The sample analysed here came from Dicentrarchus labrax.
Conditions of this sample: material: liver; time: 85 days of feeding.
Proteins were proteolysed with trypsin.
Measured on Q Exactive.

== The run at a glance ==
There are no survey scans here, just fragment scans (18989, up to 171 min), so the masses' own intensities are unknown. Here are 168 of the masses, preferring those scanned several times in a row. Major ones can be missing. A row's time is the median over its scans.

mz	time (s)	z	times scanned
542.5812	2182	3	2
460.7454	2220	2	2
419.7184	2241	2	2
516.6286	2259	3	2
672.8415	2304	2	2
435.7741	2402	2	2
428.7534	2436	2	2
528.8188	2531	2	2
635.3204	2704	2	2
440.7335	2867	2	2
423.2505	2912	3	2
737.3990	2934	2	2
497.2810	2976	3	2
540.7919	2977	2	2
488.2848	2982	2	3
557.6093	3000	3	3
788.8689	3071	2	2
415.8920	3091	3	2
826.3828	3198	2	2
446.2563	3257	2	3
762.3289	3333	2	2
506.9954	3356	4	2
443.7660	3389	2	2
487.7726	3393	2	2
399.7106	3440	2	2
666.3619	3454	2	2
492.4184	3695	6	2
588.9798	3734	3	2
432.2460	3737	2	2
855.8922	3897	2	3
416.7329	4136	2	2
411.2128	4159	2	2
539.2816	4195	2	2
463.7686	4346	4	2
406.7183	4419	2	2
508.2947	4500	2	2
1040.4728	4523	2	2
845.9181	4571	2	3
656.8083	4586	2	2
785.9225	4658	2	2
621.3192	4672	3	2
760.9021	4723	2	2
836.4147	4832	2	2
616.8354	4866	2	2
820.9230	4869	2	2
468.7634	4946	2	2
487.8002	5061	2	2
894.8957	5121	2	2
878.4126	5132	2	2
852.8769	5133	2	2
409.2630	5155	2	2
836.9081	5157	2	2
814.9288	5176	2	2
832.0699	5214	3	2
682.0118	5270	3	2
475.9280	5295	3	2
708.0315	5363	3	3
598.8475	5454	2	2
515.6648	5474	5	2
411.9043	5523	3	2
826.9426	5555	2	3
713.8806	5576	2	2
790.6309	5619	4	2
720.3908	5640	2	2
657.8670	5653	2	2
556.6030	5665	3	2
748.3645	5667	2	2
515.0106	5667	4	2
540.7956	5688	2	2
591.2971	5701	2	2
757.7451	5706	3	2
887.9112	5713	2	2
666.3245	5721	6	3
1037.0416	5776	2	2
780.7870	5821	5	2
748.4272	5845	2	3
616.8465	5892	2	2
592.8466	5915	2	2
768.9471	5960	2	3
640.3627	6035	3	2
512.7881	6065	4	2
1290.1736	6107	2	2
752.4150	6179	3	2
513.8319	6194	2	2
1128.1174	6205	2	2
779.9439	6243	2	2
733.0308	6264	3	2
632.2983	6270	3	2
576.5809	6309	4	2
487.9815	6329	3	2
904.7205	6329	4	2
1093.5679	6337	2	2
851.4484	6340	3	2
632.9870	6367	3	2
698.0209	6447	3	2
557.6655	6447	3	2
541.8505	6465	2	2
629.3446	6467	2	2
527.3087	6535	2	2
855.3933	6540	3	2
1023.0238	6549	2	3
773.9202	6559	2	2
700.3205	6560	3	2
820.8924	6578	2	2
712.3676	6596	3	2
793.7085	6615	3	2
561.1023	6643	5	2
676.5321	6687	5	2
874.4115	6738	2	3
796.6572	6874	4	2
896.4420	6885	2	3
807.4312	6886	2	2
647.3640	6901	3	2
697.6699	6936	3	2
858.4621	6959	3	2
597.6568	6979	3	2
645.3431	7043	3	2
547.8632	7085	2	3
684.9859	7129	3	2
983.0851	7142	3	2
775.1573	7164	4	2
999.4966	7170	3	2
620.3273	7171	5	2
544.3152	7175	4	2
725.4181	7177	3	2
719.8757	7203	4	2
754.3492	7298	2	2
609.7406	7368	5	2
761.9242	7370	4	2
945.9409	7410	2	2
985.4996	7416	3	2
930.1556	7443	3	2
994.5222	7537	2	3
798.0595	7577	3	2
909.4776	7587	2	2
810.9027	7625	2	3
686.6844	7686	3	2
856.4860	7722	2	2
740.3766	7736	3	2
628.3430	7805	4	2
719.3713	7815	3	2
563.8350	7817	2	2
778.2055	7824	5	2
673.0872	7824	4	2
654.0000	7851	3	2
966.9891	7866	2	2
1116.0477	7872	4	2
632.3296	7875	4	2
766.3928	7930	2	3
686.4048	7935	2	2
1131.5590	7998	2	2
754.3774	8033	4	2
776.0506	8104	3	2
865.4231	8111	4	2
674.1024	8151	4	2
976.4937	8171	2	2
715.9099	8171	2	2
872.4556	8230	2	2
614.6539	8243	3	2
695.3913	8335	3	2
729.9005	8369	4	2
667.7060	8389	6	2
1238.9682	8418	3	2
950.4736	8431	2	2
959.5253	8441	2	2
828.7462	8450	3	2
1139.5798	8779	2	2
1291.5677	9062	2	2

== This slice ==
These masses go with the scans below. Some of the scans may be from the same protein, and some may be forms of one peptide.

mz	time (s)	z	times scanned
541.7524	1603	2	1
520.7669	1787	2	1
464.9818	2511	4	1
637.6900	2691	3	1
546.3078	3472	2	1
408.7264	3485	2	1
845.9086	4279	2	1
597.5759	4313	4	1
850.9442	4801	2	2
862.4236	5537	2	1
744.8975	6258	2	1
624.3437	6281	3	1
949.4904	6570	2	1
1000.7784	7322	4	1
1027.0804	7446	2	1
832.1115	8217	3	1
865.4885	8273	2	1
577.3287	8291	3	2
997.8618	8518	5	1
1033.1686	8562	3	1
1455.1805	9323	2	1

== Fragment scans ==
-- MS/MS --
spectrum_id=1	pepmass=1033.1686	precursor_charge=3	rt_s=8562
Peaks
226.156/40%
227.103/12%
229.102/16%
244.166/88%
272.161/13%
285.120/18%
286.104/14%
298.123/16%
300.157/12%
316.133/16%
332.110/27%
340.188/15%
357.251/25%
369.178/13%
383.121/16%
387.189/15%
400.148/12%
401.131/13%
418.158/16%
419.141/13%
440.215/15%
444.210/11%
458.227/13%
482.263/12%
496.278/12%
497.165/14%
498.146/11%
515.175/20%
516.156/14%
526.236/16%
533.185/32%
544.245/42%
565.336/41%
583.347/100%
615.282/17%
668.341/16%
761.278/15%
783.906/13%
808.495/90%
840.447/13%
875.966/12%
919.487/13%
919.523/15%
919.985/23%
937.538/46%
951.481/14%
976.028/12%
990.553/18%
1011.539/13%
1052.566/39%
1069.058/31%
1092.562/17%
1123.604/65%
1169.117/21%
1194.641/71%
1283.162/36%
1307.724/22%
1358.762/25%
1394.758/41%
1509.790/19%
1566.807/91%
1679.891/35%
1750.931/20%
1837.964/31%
Matches:
- NSTDDPMSLDALSALGDSLAADEPKPELPK 99%
Fragment annotation: 244.166 (y(2)); 357.251 (y(3)); 583.347 (y(5)); 808.495 (y(7)); 937.538 (y(8)); 1052.566 (y(9)); 1123.604 (y(10)); 1194.641 (y(11)); 1307.724 (y(12)); 1394.758 (y(13)); 1509.790 (y(14)); 1566.807 (y(15)); 783.906 (y(15)^2); 1679.891 (y(16)); 840.447 (y(16)^2); 1750.931 (y(17)); 875.966 (y(17)^2); 1837.964 (y(18)); 919.487 (y(18)^2); 976.028 (y(19)^2); 1011.539 (y(20)^2); 1069.058 (y(21)^2); 1169.117 (y(23)^2); 1283.162 (y(25)^2); 418.158 (b(4)); 533.185 (b(5)); 761.278 (b(7)); 226.156 (y(2)-H2O); 565.336 (y(5)-H2O); 919.523 (y(8)-H2O); 285.120 (b(3)-H2O); 286.104 (b(3)-NH3); 400.148 (b(4)-H2O); 401.131 (b(4)-NH3); 515.175 (b(5)-H2O); 516.156 (b(5)-NH3); 227.103 (int EP); 229.102 (int PM); 272.161 (int ALS); 298.123 (int PMS-H2O); 300.157 (int LDA); 316.133 (int PMS); 332.110 (int TDD); 340.188 (int PEL); 387.189 (int SLDA); 419.141 (int STDD); 544.245 (int PMSLD); 615.282 (int PMSLDA); 919.985 (y(18)^2 13C)

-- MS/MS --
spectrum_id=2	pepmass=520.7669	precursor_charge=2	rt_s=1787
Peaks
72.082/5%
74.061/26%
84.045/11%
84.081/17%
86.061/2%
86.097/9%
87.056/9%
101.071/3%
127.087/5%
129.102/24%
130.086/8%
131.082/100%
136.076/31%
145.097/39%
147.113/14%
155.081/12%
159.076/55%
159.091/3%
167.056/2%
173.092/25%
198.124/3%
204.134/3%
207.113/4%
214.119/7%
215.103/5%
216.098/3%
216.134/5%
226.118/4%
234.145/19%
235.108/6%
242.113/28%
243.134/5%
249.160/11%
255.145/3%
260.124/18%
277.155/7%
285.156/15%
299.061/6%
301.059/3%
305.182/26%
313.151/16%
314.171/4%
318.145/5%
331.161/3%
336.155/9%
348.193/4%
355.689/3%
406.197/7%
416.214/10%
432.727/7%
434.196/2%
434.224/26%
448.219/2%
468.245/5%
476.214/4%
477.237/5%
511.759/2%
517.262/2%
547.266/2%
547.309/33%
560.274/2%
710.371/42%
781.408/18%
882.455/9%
Matches:
- SATAYIEASK 99%
Fragment annotation: 147.113 (y(1)); 234.145 (y(2)); 305.182 (y(3)); 434.224 (y(4)); 547.309 (y(5)); 710.371 (y(6)); 355.689 (y(6)^2); 781.408 (y(7)); 882.455 (y(8)); 159.076 (b(2)); 260.124 (b(3)); 331.161 (b(4)); 129.102 (y(1)-H2O); 130.086 (y(1)-NH3); 216.134 (y(2)-H2O); 416.214 (y(4)-H2O); 432.727 (y(8)-H2O^2); 468.245 (y(9)-H2O^2); 242.113 (b(3)-H2O); 313.151 (b(4)-H2O); 476.214 (b(5)-H2O); 131.082 (a(2)); 511.759 (precursor-H2O^2); 145.097 (int AT-CO); 155.081 (int AT-H2O); 173.092 (int AT); 207.113 (int AY-CO); 235.108 (int AY); 243.134 (int IE); 249.160 (int YI-CO); 277.155 (int YI); 314.171 (int IEA); 318.145 (int TAY-H2O); 336.155 (int TAY); 348.193 (int AYI); 406.197 (int YIE); 477.237 (int AYIE); 74.061 (T immonium); 84.045 (E-H2O immonium); 84.081 (K-NH3 immonium); 86.097 (L/I immonium); 136.076 (Y immonium)

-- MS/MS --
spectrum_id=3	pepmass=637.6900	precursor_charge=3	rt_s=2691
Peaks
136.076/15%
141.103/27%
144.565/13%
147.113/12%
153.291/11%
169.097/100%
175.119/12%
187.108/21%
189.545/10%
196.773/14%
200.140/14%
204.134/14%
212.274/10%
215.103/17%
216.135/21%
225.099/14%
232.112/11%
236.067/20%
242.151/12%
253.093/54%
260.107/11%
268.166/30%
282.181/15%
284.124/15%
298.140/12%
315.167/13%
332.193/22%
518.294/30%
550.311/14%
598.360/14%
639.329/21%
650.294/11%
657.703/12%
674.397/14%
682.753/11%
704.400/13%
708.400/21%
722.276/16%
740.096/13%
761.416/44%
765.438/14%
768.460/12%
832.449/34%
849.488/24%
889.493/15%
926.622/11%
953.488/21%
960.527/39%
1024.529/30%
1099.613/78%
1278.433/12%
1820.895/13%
Matches:
- VDPAITSKPAVAGSVSVQGK 99%
Fragment annotation: 147.113 (y(1)); 204.134 (y(2)); 332.193 (y(3)); 216.135 (y(4)^2); 518.294 (y(5)); 704.400 (y(7)); 761.416 (y(8)); 832.449 (y(9)); 1099.613 (y(12)); 550.311 (y(12)^2); 708.400 (y(15)^2); 215.103 (b(2)); 315.167 (y(3)-NH3); 187.108 (a(2)); 242.151 (int AVA); 268.166 (int PAV); 282.181 (int PAI); 284.124 (int DPA); 598.360 (int PAITSK)

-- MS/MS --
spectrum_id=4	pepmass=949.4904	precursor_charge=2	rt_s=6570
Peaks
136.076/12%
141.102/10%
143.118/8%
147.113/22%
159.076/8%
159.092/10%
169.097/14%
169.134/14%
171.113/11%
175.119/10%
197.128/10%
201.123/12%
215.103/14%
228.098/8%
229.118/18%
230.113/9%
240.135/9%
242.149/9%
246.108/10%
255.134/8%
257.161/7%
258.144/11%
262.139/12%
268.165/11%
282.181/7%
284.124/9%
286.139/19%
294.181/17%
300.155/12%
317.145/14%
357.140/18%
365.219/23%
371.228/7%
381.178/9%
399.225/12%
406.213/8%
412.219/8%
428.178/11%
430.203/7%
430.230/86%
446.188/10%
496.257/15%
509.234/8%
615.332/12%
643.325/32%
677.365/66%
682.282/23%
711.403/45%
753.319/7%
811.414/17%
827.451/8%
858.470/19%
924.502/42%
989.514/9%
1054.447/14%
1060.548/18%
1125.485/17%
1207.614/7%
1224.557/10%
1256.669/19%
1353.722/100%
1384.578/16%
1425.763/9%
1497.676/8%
Matches:
- VESSAAPPVAMFPALPADK 99%
Fragment annotation: 147.113 (y(1)); 262.139 (y(2)); 430.230 (y(4)); 711.403 (y(7)); 858.470 (y(8)); 989.514 (y(9)); 1060.548 (y(10)); 1256.669 (y(12)); 1353.722 (y(13)); 677.365 (y(13)^2); 229.118 (b(2)); 412.219 (y(4)-H2O); 201.123 (a(2)); 141.102 (int AP-CO); 143.118 (int VA-CO); 159.076 (int SA); 169.097 (int AP); 169.134 (int PV-CO); 171.113 (int VA); 197.128 (int PV); 228.098 (int SSA-H2O); 230.113 (int SAA); 240.135 (int AAP); 246.108 (int SSA); 268.165 (int PVA); 282.181 (int PAL); 284.124 (int PAD); 294.181 (int PPV); 317.145 (int SSAA); 365.219 (int APPV); 496.257 (int PPVAM); 643.325 (int PPVAMF)
Likely interfering peptide: VDAILC[Carbamidomethyl]VAGGWAGGSC[Carbamidomethyl]SSK, charge 2, m/z 947.94; its peaks: 215.103 (b(2)); 286.139 (b(3)); 399.225 (b(4)); 682.282 (y(7)); 753.319 (y(8))

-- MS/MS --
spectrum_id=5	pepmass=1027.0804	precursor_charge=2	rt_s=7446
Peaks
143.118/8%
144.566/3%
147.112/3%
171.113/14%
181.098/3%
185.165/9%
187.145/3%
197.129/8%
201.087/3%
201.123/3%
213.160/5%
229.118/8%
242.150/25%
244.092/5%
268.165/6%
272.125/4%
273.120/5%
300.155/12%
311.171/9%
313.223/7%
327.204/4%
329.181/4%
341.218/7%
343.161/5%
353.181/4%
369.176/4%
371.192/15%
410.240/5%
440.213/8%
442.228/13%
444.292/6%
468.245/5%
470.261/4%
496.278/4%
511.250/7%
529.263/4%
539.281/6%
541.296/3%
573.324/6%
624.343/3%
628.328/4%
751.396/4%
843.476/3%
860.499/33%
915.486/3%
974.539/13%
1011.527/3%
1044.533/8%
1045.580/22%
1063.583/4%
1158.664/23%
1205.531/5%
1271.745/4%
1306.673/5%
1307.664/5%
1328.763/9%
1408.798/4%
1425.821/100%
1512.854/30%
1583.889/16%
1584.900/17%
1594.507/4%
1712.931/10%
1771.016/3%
Matches:
- VAAVEASPGIIANPFATGIVR 99%
Fragment annotation: 444.292 (y(4)); 860.499 (y(8)); 974.539 (y(9)); 1045.580 (y(10)); 1158.664 (y(11)); 1271.745 (y(12)); 1328.763 (y(13)); 1425.821 (y(14)); 1512.854 (y(15)); 1583.889 (y(16)); 1712.931 (y(17)); 171.113 (b(2)); 242.150 (b(3)); 341.218 (b(4)); 470.261 (b(5)); 541.296 (b(6)); 628.328 (b(7)); 843.476 (y(8)-NH3); 1408.798 (y(14)-NH3); 143.118 (a(2)); 313.223 (a(4)); 185.165 (int IV-CO); 201.087 (int EA); 201.123 (int VE-CO); 213.160 (int IV); 229.118 (int VE); 268.165 (int PGI); 300.155 (int AVE); 371.192 (int AAVE); 1584.900 (y(16) 13C)

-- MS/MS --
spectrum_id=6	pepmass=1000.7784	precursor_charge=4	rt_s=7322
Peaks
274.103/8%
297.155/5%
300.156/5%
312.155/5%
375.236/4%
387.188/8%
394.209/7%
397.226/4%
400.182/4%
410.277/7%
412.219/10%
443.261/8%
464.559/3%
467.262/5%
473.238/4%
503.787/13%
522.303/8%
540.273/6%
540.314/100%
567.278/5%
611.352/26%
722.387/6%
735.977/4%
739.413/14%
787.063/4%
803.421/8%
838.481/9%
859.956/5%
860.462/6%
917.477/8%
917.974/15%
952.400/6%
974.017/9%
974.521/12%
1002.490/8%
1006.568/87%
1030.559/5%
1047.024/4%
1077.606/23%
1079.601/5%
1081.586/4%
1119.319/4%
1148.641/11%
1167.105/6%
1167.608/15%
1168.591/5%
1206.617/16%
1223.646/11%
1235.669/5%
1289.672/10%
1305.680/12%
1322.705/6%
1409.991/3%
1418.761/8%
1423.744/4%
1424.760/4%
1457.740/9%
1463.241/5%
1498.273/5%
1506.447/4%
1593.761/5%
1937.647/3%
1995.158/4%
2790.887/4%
Matches:
- KLPAPKPEPTMGTGEALDILTGDLMTSSAAPAVQAPPAQK 90%
Fragment annotation: 443.261 (y(4)); 540.314 (y(5)); 611.352 (y(6)); 739.413 (y(7)); 838.481 (y(8)); 1006.568 (y(10)); 503.787 (y(10)^2); 1077.606 (y(11)); 1148.641 (y(12)); 1235.669 (y(13)); 1322.705 (y(14)); 1423.744 (y(15)); 410.277 (b(4)); 803.421 (b(16)^2); 859.956 (b(17)^2); 917.477 (b(18)^2); 974.017 (b(19)^2); 1030.559 (b(20)^2); 1167.105 (b(23)^2); 1223.646 (b(24)^2); 722.387 (y(7)-NH3); 1305.680 (y(14)-NH3); 274.103 (int TGD); 297.155 (int QAP); 300.156 (int ALD); 387.188 (int LTGD); 394.209 (int QAPP); 467.262 (int PAVQA); 860.462 (b(17)^2 13C); 917.974 (b(18)^2 13C); 974.521 (b(19)^2 13C); 1167.608 (b(23)^2 13C)

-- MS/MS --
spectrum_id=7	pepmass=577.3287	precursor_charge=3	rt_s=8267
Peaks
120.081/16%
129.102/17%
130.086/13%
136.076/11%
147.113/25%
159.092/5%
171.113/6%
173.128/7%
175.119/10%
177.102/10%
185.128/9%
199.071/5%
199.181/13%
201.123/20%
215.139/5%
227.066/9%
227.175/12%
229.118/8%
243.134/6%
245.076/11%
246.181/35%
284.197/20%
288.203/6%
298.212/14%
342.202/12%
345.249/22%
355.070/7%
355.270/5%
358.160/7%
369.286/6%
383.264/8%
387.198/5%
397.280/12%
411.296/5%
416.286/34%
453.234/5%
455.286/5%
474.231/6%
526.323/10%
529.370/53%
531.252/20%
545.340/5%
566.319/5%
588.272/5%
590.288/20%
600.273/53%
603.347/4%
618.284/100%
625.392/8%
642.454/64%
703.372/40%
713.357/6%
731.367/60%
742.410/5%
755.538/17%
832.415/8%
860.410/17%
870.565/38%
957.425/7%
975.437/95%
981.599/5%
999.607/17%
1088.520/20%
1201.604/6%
Matches:
- RETSGSLEDLLLAVVK 99%
Fragment annotation: 147.113 (y(1)); 246.181 (y(2)); 345.249 (y(3)); 173.128 (y(3)^2); 416.286 (y(4)); 529.370 (y(5)); 642.454 (y(6)); 755.538 (y(7)); 870.565 (y(8)); 999.607 (y(9)); 387.198 (b(3)); 474.231 (b(4)); 531.252 (b(5)); 618.284 (b(6)); 731.367 (b(7)); 860.410 (b(8)); 975.437 (b(9)); 1088.520 (b(10)); 1201.604 (b(11)); 129.102 (y(1)-H2O); 130.086 (y(1)-NH3); 981.599 (y(9)-H2O); 600.273 (b(6)-H2O); 713.357 (b(7)-H2O); 957.425 (b(9)-H2O); 590.288 (a(6)); 703.372 (a(7)); 832.415 (a(8)); 171.113 (int AV); 185.128 (int LA); 199.181 (int LL-CO); 201.123 (int SL); 215.139 (int LE-CO); 227.066 (int ED-H2O); 227.175 (int LL); 229.118 (int DL); 243.134 (int LE); 245.076 (int ED); 284.197 (int LAV); 298.212 (int LLA); 342.202 (int DLL); 358.160 (int LED); 383.264 (int LAVV); 397.280 (int LLAV); 411.296 (int LLLA); 455.286 (int DLLL)

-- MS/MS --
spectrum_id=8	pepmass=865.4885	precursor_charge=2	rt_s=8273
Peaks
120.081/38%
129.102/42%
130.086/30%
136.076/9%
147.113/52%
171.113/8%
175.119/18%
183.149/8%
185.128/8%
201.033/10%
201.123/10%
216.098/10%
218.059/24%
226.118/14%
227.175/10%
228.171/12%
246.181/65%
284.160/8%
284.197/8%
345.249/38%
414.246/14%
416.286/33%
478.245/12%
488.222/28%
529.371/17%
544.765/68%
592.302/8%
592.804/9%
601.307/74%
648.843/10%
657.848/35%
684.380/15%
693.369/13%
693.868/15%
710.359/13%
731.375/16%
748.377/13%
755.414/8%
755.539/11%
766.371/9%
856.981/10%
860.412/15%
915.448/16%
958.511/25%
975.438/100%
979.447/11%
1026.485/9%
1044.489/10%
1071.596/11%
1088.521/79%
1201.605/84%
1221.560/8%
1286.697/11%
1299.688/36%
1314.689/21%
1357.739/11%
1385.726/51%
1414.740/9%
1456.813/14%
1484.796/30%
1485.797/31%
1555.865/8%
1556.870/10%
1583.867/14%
The same neutral mass as scan 7, at another charge and at about the same time. Recurring here: that scan's b(10), b(11), y(1), y(2), y(3), y(4), y(5) and y(7).
Matches:
- RETSGSLEDLLLAVVK 99%
Fragment annotation: 147.113 (y(1)); 246.181 (y(2)); 345.249 (y(3)); 416.286 (y(4)); 529.371 (y(5)); 755.539 (y(7)); 731.375 (b(7)); 860.412 (b(8)); 975.438 (b(9)); 488.222 (b(9)^2); 1088.521 (b(10)); 544.765 (b(10)^2); 1201.605 (b(11)); 601.307 (b(11)^2); 1314.689 (b(12)); 657.848 (b(12)^2); 1385.726 (b(13)); 693.369 (b(13)^2); 1484.796 (b(14)); 1583.867 (b(15)); 129.102 (y(1)-H2O); 130.086 (y(1)-NH3); 228.171 (y(2)-H2O); 1555.865 (y(15)-H2O); 592.302 (b(11)-H2O^2); 648.843 (b(12)-H2O^2); 1286.697 (a(12)); 1357.739 (a(13)); 856.981 (precursor-NH3^2); 171.113 (int AV); 185.128 (int LA); 201.123 (int SL); 227.175 (int LL); 284.197 (int LAV); 592.804 (b(11)-H2O^2 13C); 693.868 (b(13)^2 13C); 1485.797 (b(14) 13C); 1556.870 (y(15)-H2O 13C)

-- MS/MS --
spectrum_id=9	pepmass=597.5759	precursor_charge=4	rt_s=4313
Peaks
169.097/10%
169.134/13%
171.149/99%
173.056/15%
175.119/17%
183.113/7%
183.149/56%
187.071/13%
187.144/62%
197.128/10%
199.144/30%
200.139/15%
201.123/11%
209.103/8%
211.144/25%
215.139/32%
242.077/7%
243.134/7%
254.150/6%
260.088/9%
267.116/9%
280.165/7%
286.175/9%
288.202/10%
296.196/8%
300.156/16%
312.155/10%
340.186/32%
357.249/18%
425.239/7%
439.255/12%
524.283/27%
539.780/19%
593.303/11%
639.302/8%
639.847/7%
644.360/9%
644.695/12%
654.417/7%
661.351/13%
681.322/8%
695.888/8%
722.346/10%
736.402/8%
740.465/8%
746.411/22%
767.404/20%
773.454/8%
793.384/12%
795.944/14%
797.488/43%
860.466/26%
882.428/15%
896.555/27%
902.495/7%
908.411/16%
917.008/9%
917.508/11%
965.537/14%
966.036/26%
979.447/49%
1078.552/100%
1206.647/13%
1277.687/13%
Matches:
- VVDGSPIEVTLAKPVDKDSYVR 99%
Fragment annotation: 175.119 (y(1)); 524.283 (y(4)); 767.404 (y(6)); 882.428 (y(7)); 1078.552 (y(9)); 539.780 (y(9)^2); 1206.647 (y(10)); 1277.687 (y(11)); 695.888 (y(12)^2); 746.411 (y(13)^2); 795.944 (y(14)^2); 860.466 (y(15)^2); 917.008 (y(16)^2); 965.537 (y(17)^2); 199.144 (b(2)); 171.149 (a(2)); 286.175 (a(3)); 242.077 (int DGS-H2O); 260.088 (int DGS); 312.155 (int PVD); 340.186 (int PIE); 439.255 (int PIEV); 917.508 (y(16)^2 13C); 966.036 (y(17)^2 13C)

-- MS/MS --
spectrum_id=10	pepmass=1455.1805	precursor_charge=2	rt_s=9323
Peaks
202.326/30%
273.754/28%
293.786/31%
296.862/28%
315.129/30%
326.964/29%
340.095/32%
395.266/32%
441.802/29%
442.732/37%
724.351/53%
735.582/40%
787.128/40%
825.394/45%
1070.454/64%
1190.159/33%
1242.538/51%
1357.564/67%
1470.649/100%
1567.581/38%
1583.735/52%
Matches:
- [Gln->pyro-Glu]-QVVIDGETC[Carbamidomethyl]LLDILDTAGQEEYSAMR 90%
Fragment annotation: 1070.454 (y(9)); 1242.538 (y(11)); 1357.564 (y(12)); 1470.649 (y(13)); 1583.735 (y(14)); 724.351 (b(7)); 825.394 (b(8)); 315.129 (int GQE)

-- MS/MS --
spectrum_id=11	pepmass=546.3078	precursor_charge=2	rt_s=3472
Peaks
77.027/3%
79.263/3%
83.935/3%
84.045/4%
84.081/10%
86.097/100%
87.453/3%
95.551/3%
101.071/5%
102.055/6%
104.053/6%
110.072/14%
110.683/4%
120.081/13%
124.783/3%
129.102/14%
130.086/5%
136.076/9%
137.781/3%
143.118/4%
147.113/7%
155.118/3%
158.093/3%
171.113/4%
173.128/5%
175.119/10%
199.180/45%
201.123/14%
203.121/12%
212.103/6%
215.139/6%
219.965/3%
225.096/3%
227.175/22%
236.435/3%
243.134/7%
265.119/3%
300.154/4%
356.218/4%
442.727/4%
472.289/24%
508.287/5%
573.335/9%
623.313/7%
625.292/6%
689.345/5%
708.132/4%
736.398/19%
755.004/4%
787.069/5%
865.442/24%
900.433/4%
Matches:
- LLEYTPVTR 99%
Fragment annotation: 175.119 (y(1)); 472.289 (y(4)); 573.335 (y(5)); 736.398 (y(6)); 865.442 (y(7)); 227.175 (b(2)); 356.218 (b(3)); 158.093 (y(1)-NH3); 199.180 (a(2)); 173.128 (int VT-CO); 201.123 (int VT); 215.139 (int LE-CO); 243.134 (int LE); 265.119 (int YT); 84.045 (E-H2O immonium); 86.097 (L/I immonium); 102.055 (E immonium); 136.076 (Y immonium)

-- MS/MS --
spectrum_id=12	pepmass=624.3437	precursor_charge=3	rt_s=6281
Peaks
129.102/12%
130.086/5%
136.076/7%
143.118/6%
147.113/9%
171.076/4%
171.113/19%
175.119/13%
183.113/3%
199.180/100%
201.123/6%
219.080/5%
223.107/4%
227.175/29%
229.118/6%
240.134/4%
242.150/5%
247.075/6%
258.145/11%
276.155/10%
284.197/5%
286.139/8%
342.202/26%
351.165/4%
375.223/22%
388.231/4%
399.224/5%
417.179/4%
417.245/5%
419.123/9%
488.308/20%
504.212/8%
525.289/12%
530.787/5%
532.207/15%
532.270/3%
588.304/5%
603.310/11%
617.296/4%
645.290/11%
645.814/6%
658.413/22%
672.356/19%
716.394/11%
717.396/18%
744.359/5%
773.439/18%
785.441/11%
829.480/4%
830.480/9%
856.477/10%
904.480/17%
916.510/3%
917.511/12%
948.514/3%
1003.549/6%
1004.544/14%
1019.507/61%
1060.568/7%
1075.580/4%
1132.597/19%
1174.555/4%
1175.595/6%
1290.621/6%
Matches:
- EKQLQQLETDLKIER 55%
Fragment annotation: 175.119 (y(1)); 417.245 (y(3)); 658.413 (y(5)); 773.439 (y(6)); 1003.549 (y(8)); 258.145 (b(2)); 856.477 (y(7)-H2O); 240.134 (b(2)-H2O)

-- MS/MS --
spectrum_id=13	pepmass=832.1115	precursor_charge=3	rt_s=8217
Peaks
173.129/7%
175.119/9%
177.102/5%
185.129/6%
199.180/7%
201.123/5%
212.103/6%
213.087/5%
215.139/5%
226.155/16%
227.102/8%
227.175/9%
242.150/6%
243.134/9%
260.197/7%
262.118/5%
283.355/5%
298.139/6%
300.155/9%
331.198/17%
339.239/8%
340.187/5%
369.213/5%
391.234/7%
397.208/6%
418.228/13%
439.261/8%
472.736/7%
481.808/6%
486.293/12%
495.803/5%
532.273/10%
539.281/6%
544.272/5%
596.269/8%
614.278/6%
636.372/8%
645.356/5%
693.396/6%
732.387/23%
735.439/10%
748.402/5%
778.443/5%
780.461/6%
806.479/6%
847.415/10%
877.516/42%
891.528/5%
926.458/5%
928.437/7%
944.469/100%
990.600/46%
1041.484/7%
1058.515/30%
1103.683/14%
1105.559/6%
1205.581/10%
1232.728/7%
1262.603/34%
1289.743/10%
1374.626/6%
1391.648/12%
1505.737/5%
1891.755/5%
Matches:
- LPKPEAVAALLEGFNPDSLNSPSK 99%
Fragment annotation: 331.198 (y(3)); 418.228 (y(4)); 532.273 (y(5)); 645.356 (y(6)); 732.387 (y(7)); 847.415 (y(8)); 944.469 (y(9)); 472.736 (y(9)^2); 1058.515 (y(10)); 1205.581 (y(11)); 1262.603 (y(12)); 1391.648 (y(13)); 339.239 (b(3)); 636.372 (b(6)); 735.439 (b(7)); 806.479 (b(8)); 877.516 (b(9)); 439.261 (b(9)^2); 990.600 (b(10)); 495.803 (b(10)^2); 1103.683 (b(11)); 1232.728 (b(12)); 1289.743 (b(13)); 926.458 (y(9)-H2O); 1041.484 (y(10)-NH3); 1374.626 (y(13)-NH3); 173.129 (int SL-CO); 185.129 (int AL); 199.180 (int LL-CO); 201.123 (int SL); 212.103 (int NP); 213.087 (int PD); 215.139 (int LE-CO); 226.155 (int PK); 227.102 (int PE); 227.175 (int LL); 242.150 (int AVA); 243.134 (int LE); 262.118 (int FN); 298.139 (int PEA); 300.155 (int EAV); 397.208 (int PEAV); 539.281 (int PEAVAA); 614.278 (int PDSLNS)

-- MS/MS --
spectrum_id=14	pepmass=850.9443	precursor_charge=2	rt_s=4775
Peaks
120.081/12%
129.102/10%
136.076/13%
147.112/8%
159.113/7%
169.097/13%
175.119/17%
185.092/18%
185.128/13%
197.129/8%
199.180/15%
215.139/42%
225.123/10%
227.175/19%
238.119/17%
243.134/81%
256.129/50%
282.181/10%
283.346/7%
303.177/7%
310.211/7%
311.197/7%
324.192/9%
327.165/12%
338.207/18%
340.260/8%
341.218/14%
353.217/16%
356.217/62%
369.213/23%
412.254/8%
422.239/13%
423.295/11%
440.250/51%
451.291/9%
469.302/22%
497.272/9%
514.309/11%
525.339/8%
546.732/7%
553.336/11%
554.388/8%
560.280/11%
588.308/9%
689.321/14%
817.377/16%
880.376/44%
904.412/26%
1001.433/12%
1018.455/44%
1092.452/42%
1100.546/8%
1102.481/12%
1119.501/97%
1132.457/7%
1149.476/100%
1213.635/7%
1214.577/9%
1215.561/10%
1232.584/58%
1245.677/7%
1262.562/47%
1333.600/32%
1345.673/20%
Matches:
- ELLLLTNSQEEQQR 99%
Fragment annotation: 175.119 (y(1)); 303.177 (y(2)); 560.280 (y(4)); 689.321 (y(5)); 817.377 (y(6)); 904.412 (y(7)); 1018.455 (y(8)); 1119.501 (y(9)); 1232.584 (y(10)); 1345.673 (y(11)); 243.134 (b(2)); 356.217 (b(3)); 469.302 (b(4)); 1001.433 (y(8)-NH3); 1102.481 (y(9)-NH3); 1214.577 (y(10)-H2O); 1215.561 (y(10)-NH3); 225.123 (b(2)-H2O); 338.207 (b(3)-H2O); 451.291 (b(4)-H2O); 215.139 (a(2)); 199.180 (int LL-CO); 227.175 (int LL); 340.260 (int LLL)

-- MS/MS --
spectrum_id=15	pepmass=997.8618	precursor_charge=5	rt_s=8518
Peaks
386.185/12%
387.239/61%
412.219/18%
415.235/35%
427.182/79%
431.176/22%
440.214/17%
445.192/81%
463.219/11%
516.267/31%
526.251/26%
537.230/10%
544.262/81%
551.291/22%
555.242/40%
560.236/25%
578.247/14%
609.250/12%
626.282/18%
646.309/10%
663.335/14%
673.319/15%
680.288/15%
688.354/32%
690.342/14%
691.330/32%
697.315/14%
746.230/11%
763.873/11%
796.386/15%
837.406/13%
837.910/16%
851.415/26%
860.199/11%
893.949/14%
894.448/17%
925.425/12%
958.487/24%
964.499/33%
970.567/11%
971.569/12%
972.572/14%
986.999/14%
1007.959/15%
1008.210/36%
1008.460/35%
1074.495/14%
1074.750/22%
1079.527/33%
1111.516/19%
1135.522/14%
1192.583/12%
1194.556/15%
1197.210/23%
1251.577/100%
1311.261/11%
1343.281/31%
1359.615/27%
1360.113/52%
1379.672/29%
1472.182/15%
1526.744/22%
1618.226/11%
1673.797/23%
Matches: unidentified

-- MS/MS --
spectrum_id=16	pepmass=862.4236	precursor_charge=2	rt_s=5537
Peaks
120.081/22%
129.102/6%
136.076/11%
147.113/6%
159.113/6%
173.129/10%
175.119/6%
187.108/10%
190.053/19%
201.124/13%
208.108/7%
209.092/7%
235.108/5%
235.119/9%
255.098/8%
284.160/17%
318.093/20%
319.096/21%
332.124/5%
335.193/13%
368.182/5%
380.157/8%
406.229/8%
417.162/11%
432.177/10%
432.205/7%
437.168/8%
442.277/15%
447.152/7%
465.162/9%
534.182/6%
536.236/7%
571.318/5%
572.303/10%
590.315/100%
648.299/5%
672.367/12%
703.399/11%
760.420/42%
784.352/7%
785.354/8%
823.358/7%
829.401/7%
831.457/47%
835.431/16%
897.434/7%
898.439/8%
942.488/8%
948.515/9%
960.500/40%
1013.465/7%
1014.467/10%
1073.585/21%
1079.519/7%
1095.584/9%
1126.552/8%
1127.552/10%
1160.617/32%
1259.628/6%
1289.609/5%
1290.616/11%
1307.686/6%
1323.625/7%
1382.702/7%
Matches:
- VSDDFSLEAGLPSASTK 99%
Fragment annotation: 147.113 (y(1)); 335.193 (y(3)); 406.229 (y(4)); 590.315 (y(6)); 703.399 (y(7)); 760.420 (y(8)); 831.457 (y(9)); 960.500 (y(10)); 1073.585 (y(11)); 1160.617 (y(12)); 1307.686 (y(13)); 187.108 (b(2)); 417.162 (b(4)); 129.102 (y(1)-H2O); 572.303 (y(6)-H2O); 942.488 (y(10)-H2O); 159.113 (a(2)); 173.129 (int SL-CO); 201.124 (int SL); 235.108 (int FS); 318.093 (int SDD); 465.162 (int SDDF); 120.081 (F immonium)

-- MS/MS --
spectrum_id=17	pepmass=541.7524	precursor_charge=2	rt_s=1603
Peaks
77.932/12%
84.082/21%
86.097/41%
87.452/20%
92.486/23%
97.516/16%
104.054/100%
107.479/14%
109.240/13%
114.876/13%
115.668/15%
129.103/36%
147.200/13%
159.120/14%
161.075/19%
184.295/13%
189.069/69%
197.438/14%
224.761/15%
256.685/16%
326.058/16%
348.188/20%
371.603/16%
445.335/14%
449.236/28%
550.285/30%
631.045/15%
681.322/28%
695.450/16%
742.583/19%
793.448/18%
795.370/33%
Matches:
- MGVNMTTSNK 99%
Fragment annotation: 348.188 (y(3)); 449.236 (y(4)); 550.285 (y(5)); 681.322 (y(6)); 795.370 (y(7)); 189.069 (b(2)); 129.103 (y(1)-H2O); 161.075 (a(2)); 84.082 (K-NH3 immonium); 104.054 (M immonium)

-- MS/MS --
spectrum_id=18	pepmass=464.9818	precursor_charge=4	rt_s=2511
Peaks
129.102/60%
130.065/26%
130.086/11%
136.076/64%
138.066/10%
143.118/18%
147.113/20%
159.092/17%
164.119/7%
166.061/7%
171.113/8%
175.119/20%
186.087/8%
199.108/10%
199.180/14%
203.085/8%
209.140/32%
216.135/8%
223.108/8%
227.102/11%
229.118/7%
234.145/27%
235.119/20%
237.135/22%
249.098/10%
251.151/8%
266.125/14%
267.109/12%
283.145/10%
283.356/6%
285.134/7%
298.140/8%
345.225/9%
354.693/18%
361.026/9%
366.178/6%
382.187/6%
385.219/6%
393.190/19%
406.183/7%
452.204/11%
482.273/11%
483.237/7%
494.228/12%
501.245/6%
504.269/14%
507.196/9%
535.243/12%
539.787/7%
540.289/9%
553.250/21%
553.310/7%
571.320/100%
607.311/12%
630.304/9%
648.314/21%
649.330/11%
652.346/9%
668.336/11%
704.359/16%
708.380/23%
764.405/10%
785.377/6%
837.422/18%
Matches:
- AGHWTPEAAVEHPEAVR 99%
Fragment annotation: 175.119 (y(1)); 345.225 (y(3)); 571.320 (y(5)); 708.380 (y(6)); 354.693 (y(6)^2); 837.422 (y(7)); 504.269 (y(9)^2); 539.787 (y(10)^2); 266.125 (b(3)); 452.204 (b(4)); 553.250 (b(5)); 553.310 (y(5)-H2O); 535.243 (b(5)-H2O); 298.140 (int PEA); 366.178 (int VEH); 159.092 (W immonium); 540.289 (y(10)^2 13C)

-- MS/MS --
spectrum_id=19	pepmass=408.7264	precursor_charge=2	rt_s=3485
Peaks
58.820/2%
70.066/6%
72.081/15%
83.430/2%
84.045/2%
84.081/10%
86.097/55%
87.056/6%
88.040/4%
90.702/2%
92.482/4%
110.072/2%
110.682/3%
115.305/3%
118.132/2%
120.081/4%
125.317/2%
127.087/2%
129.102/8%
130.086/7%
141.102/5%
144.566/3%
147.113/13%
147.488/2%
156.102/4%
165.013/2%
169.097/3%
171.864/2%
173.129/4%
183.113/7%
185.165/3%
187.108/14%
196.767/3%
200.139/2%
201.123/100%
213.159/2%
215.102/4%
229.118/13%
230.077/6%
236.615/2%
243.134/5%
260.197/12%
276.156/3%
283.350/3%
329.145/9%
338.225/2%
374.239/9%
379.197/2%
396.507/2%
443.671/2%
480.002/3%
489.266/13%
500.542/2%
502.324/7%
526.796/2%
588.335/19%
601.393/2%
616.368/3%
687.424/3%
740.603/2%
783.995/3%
Matches:
- DLVDNLK 99%
Fragment annotation: 147.113 (y(1)); 260.197 (y(2)); 374.239 (y(3)); 489.266 (y(4)); 588.335 (y(5)); 229.118 (b(2)); 129.102 (y(1)-H2O); 130.086 (y(1)-NH3); 88.040 (a(1)); 201.123 (a(2)); 185.165 (int LV-CO); 187.108 (int VD-CO); 213.159 (int LV); 215.102 (int VD); 230.077 (int DN); 329.145 (int VDN); 72.081 (V immonium); 84.081 (K-NH3 immonium); 86.097 (L/I immonium); 87.056 (N immonium)

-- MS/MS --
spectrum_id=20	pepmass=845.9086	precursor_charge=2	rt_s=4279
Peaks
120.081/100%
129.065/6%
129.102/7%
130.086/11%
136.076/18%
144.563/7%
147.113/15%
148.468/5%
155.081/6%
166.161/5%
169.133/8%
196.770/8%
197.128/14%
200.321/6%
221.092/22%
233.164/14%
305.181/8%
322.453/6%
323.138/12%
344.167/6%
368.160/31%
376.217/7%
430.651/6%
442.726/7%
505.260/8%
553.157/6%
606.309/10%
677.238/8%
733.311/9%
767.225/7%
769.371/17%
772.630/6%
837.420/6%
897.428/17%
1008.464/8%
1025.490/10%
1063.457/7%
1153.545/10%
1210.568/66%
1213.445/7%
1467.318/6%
Matches:
- YGFIGGAQQYTEASAK 99%
Fragment annotation: 147.113 (y(1)); 305.181 (y(3)); 376.217 (y(4)); 505.260 (y(5)); 606.309 (y(6)); 769.371 (y(7)); 897.428 (y(8)); 1025.490 (y(9)); 1153.545 (y(11)); 1210.568 (y(12)); 221.092 (b(2)); 368.160 (b(3)); 129.102 (y(1)-H2O); 130.086 (y(1)-NH3); 1008.464 (y(9)-NH3); 129.065 (int GA); 120.081 (F immonium); 136.076 (Y immonium)

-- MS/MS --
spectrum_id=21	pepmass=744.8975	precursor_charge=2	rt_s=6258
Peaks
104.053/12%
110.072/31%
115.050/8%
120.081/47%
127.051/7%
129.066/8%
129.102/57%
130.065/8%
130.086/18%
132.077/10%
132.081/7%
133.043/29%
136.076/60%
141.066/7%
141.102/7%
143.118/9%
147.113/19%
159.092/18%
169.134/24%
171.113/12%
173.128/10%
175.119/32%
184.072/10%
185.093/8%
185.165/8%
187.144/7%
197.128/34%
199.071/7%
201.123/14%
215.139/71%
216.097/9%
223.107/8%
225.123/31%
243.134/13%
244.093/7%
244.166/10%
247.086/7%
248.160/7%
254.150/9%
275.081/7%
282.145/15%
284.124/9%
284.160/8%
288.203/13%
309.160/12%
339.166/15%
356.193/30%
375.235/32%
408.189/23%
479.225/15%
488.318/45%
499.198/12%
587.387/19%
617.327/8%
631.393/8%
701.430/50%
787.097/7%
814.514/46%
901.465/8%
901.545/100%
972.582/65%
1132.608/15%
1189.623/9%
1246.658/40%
Matches:
- ELGGC[Carbamidomethyl]ASLNVLSLR 99%
Fragment annotation: 175.119 (y(1)); 288.203 (y(2)); 375.235 (y(3)); 488.318 (y(4)); 587.387 (y(5)); 701.430 (y(6)); 814.514 (y(7)); 901.545 (y(8)); 972.582 (y(9)); 1132.608 (y(10)); 1246.658 (y(12)); 243.134 (b(2)); 225.123 (b(2)-H2O); 282.145 (b(3)-H2O); 339.166 (b(4)-H2O); 499.198 (b(5)-H2O); 215.139 (a(2)); 115.050 (int GG); 143.118 (int LG-CO); 171.113 (int LG); 173.128 (int SL-CO); 201.123 (int SL); 275.081 (int GGC[Carbamidomethyl]); 133.043 (C(cam) immonium)

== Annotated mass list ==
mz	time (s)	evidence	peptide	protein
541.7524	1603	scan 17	MGVNMTTSNK	pycr1b
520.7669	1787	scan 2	SATAYIEASK	atp5pd
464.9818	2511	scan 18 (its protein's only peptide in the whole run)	AGHWTPEAAVEHPEAVR	Hcy-binding domain-containing protein (A0A8C4NYQ9) (rests on one peptide)
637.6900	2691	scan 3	VDPAITSKPAVAGSVSVQGK	ICAL
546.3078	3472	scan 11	LLEYTPVTR	[tau protein] kinase (A0A8C4DAT8)
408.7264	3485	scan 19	DLVDNLK	anxa5b
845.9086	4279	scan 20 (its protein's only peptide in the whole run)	YGFIGGAQQYTEASAK	TBC1 domain family, member 10Aa (A0A8C4DFY6) (rests on one peptide)
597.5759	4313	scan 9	VVDGSPIEVTLAKPVDKDSYVR	a1cf
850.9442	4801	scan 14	ELLLLTNSQEEQQR	rock2b
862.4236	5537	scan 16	VSDDFSLEAGLPSASTK	ICAL
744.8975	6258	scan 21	ELGGC[Carbamidomethyl]ASLNVLSLR	Protein scribble homolog (A0A8C4F9Y3)
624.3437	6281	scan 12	EKQLQQLETDLKIER (uncertain)	rufy2, if the peptide is right
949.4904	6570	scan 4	VESSAAPPVAMFPALPADK	ICAL
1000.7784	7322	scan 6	KLPAPKPEPTMGTGEALDILTGDLMTSSAAPAVQAPPAQK	ICAL
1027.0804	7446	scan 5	VAAVEASPGIIANPFATGIVR	Protein scribble homolog (A0A8C4F9Y3)
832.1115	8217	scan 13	LPKPEAVAALLEGFNPDSLNSPSK	Protein scribble homolog (A0A8C4F9Y3)
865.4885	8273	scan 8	RETSGSLEDLLLAVVK	anxa5b
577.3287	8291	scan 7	RETSGSLEDLLLAVVK	anxa5b
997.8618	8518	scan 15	not assigned	-
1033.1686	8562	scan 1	NSTDDPMSLDALSALGDSLAADEPKPELPK	ICAL
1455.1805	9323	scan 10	[Gln->pyro-Glu]-QVVIDGETC[Carbamidomethyl]LLDILDTAGQEEYSAMR	GTPase KRas (A0A8P4KT94)

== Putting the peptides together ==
- Scans 1, 3, 4, 6 and 16: 5 peptides of Calpastatin (ICAL, E6ZG10). These scans cover residues 177-196, 340-356, 465-504, 538-556 and 744-773 of its 1020 residues.
- Scans 5, 13 and 21: 3 peptides of Protein scribble homolog (A0A8C4F9Y3). These scans cover residues 330-343, 632-655 and 1181-1201 of its 1765 residues.
- Scans 7, 8 and 19: 2 peptides of Annexin (anxa5b, A0A8C4I3G3). These scans cover residues 62-68 and 223-238 of its 317 residues.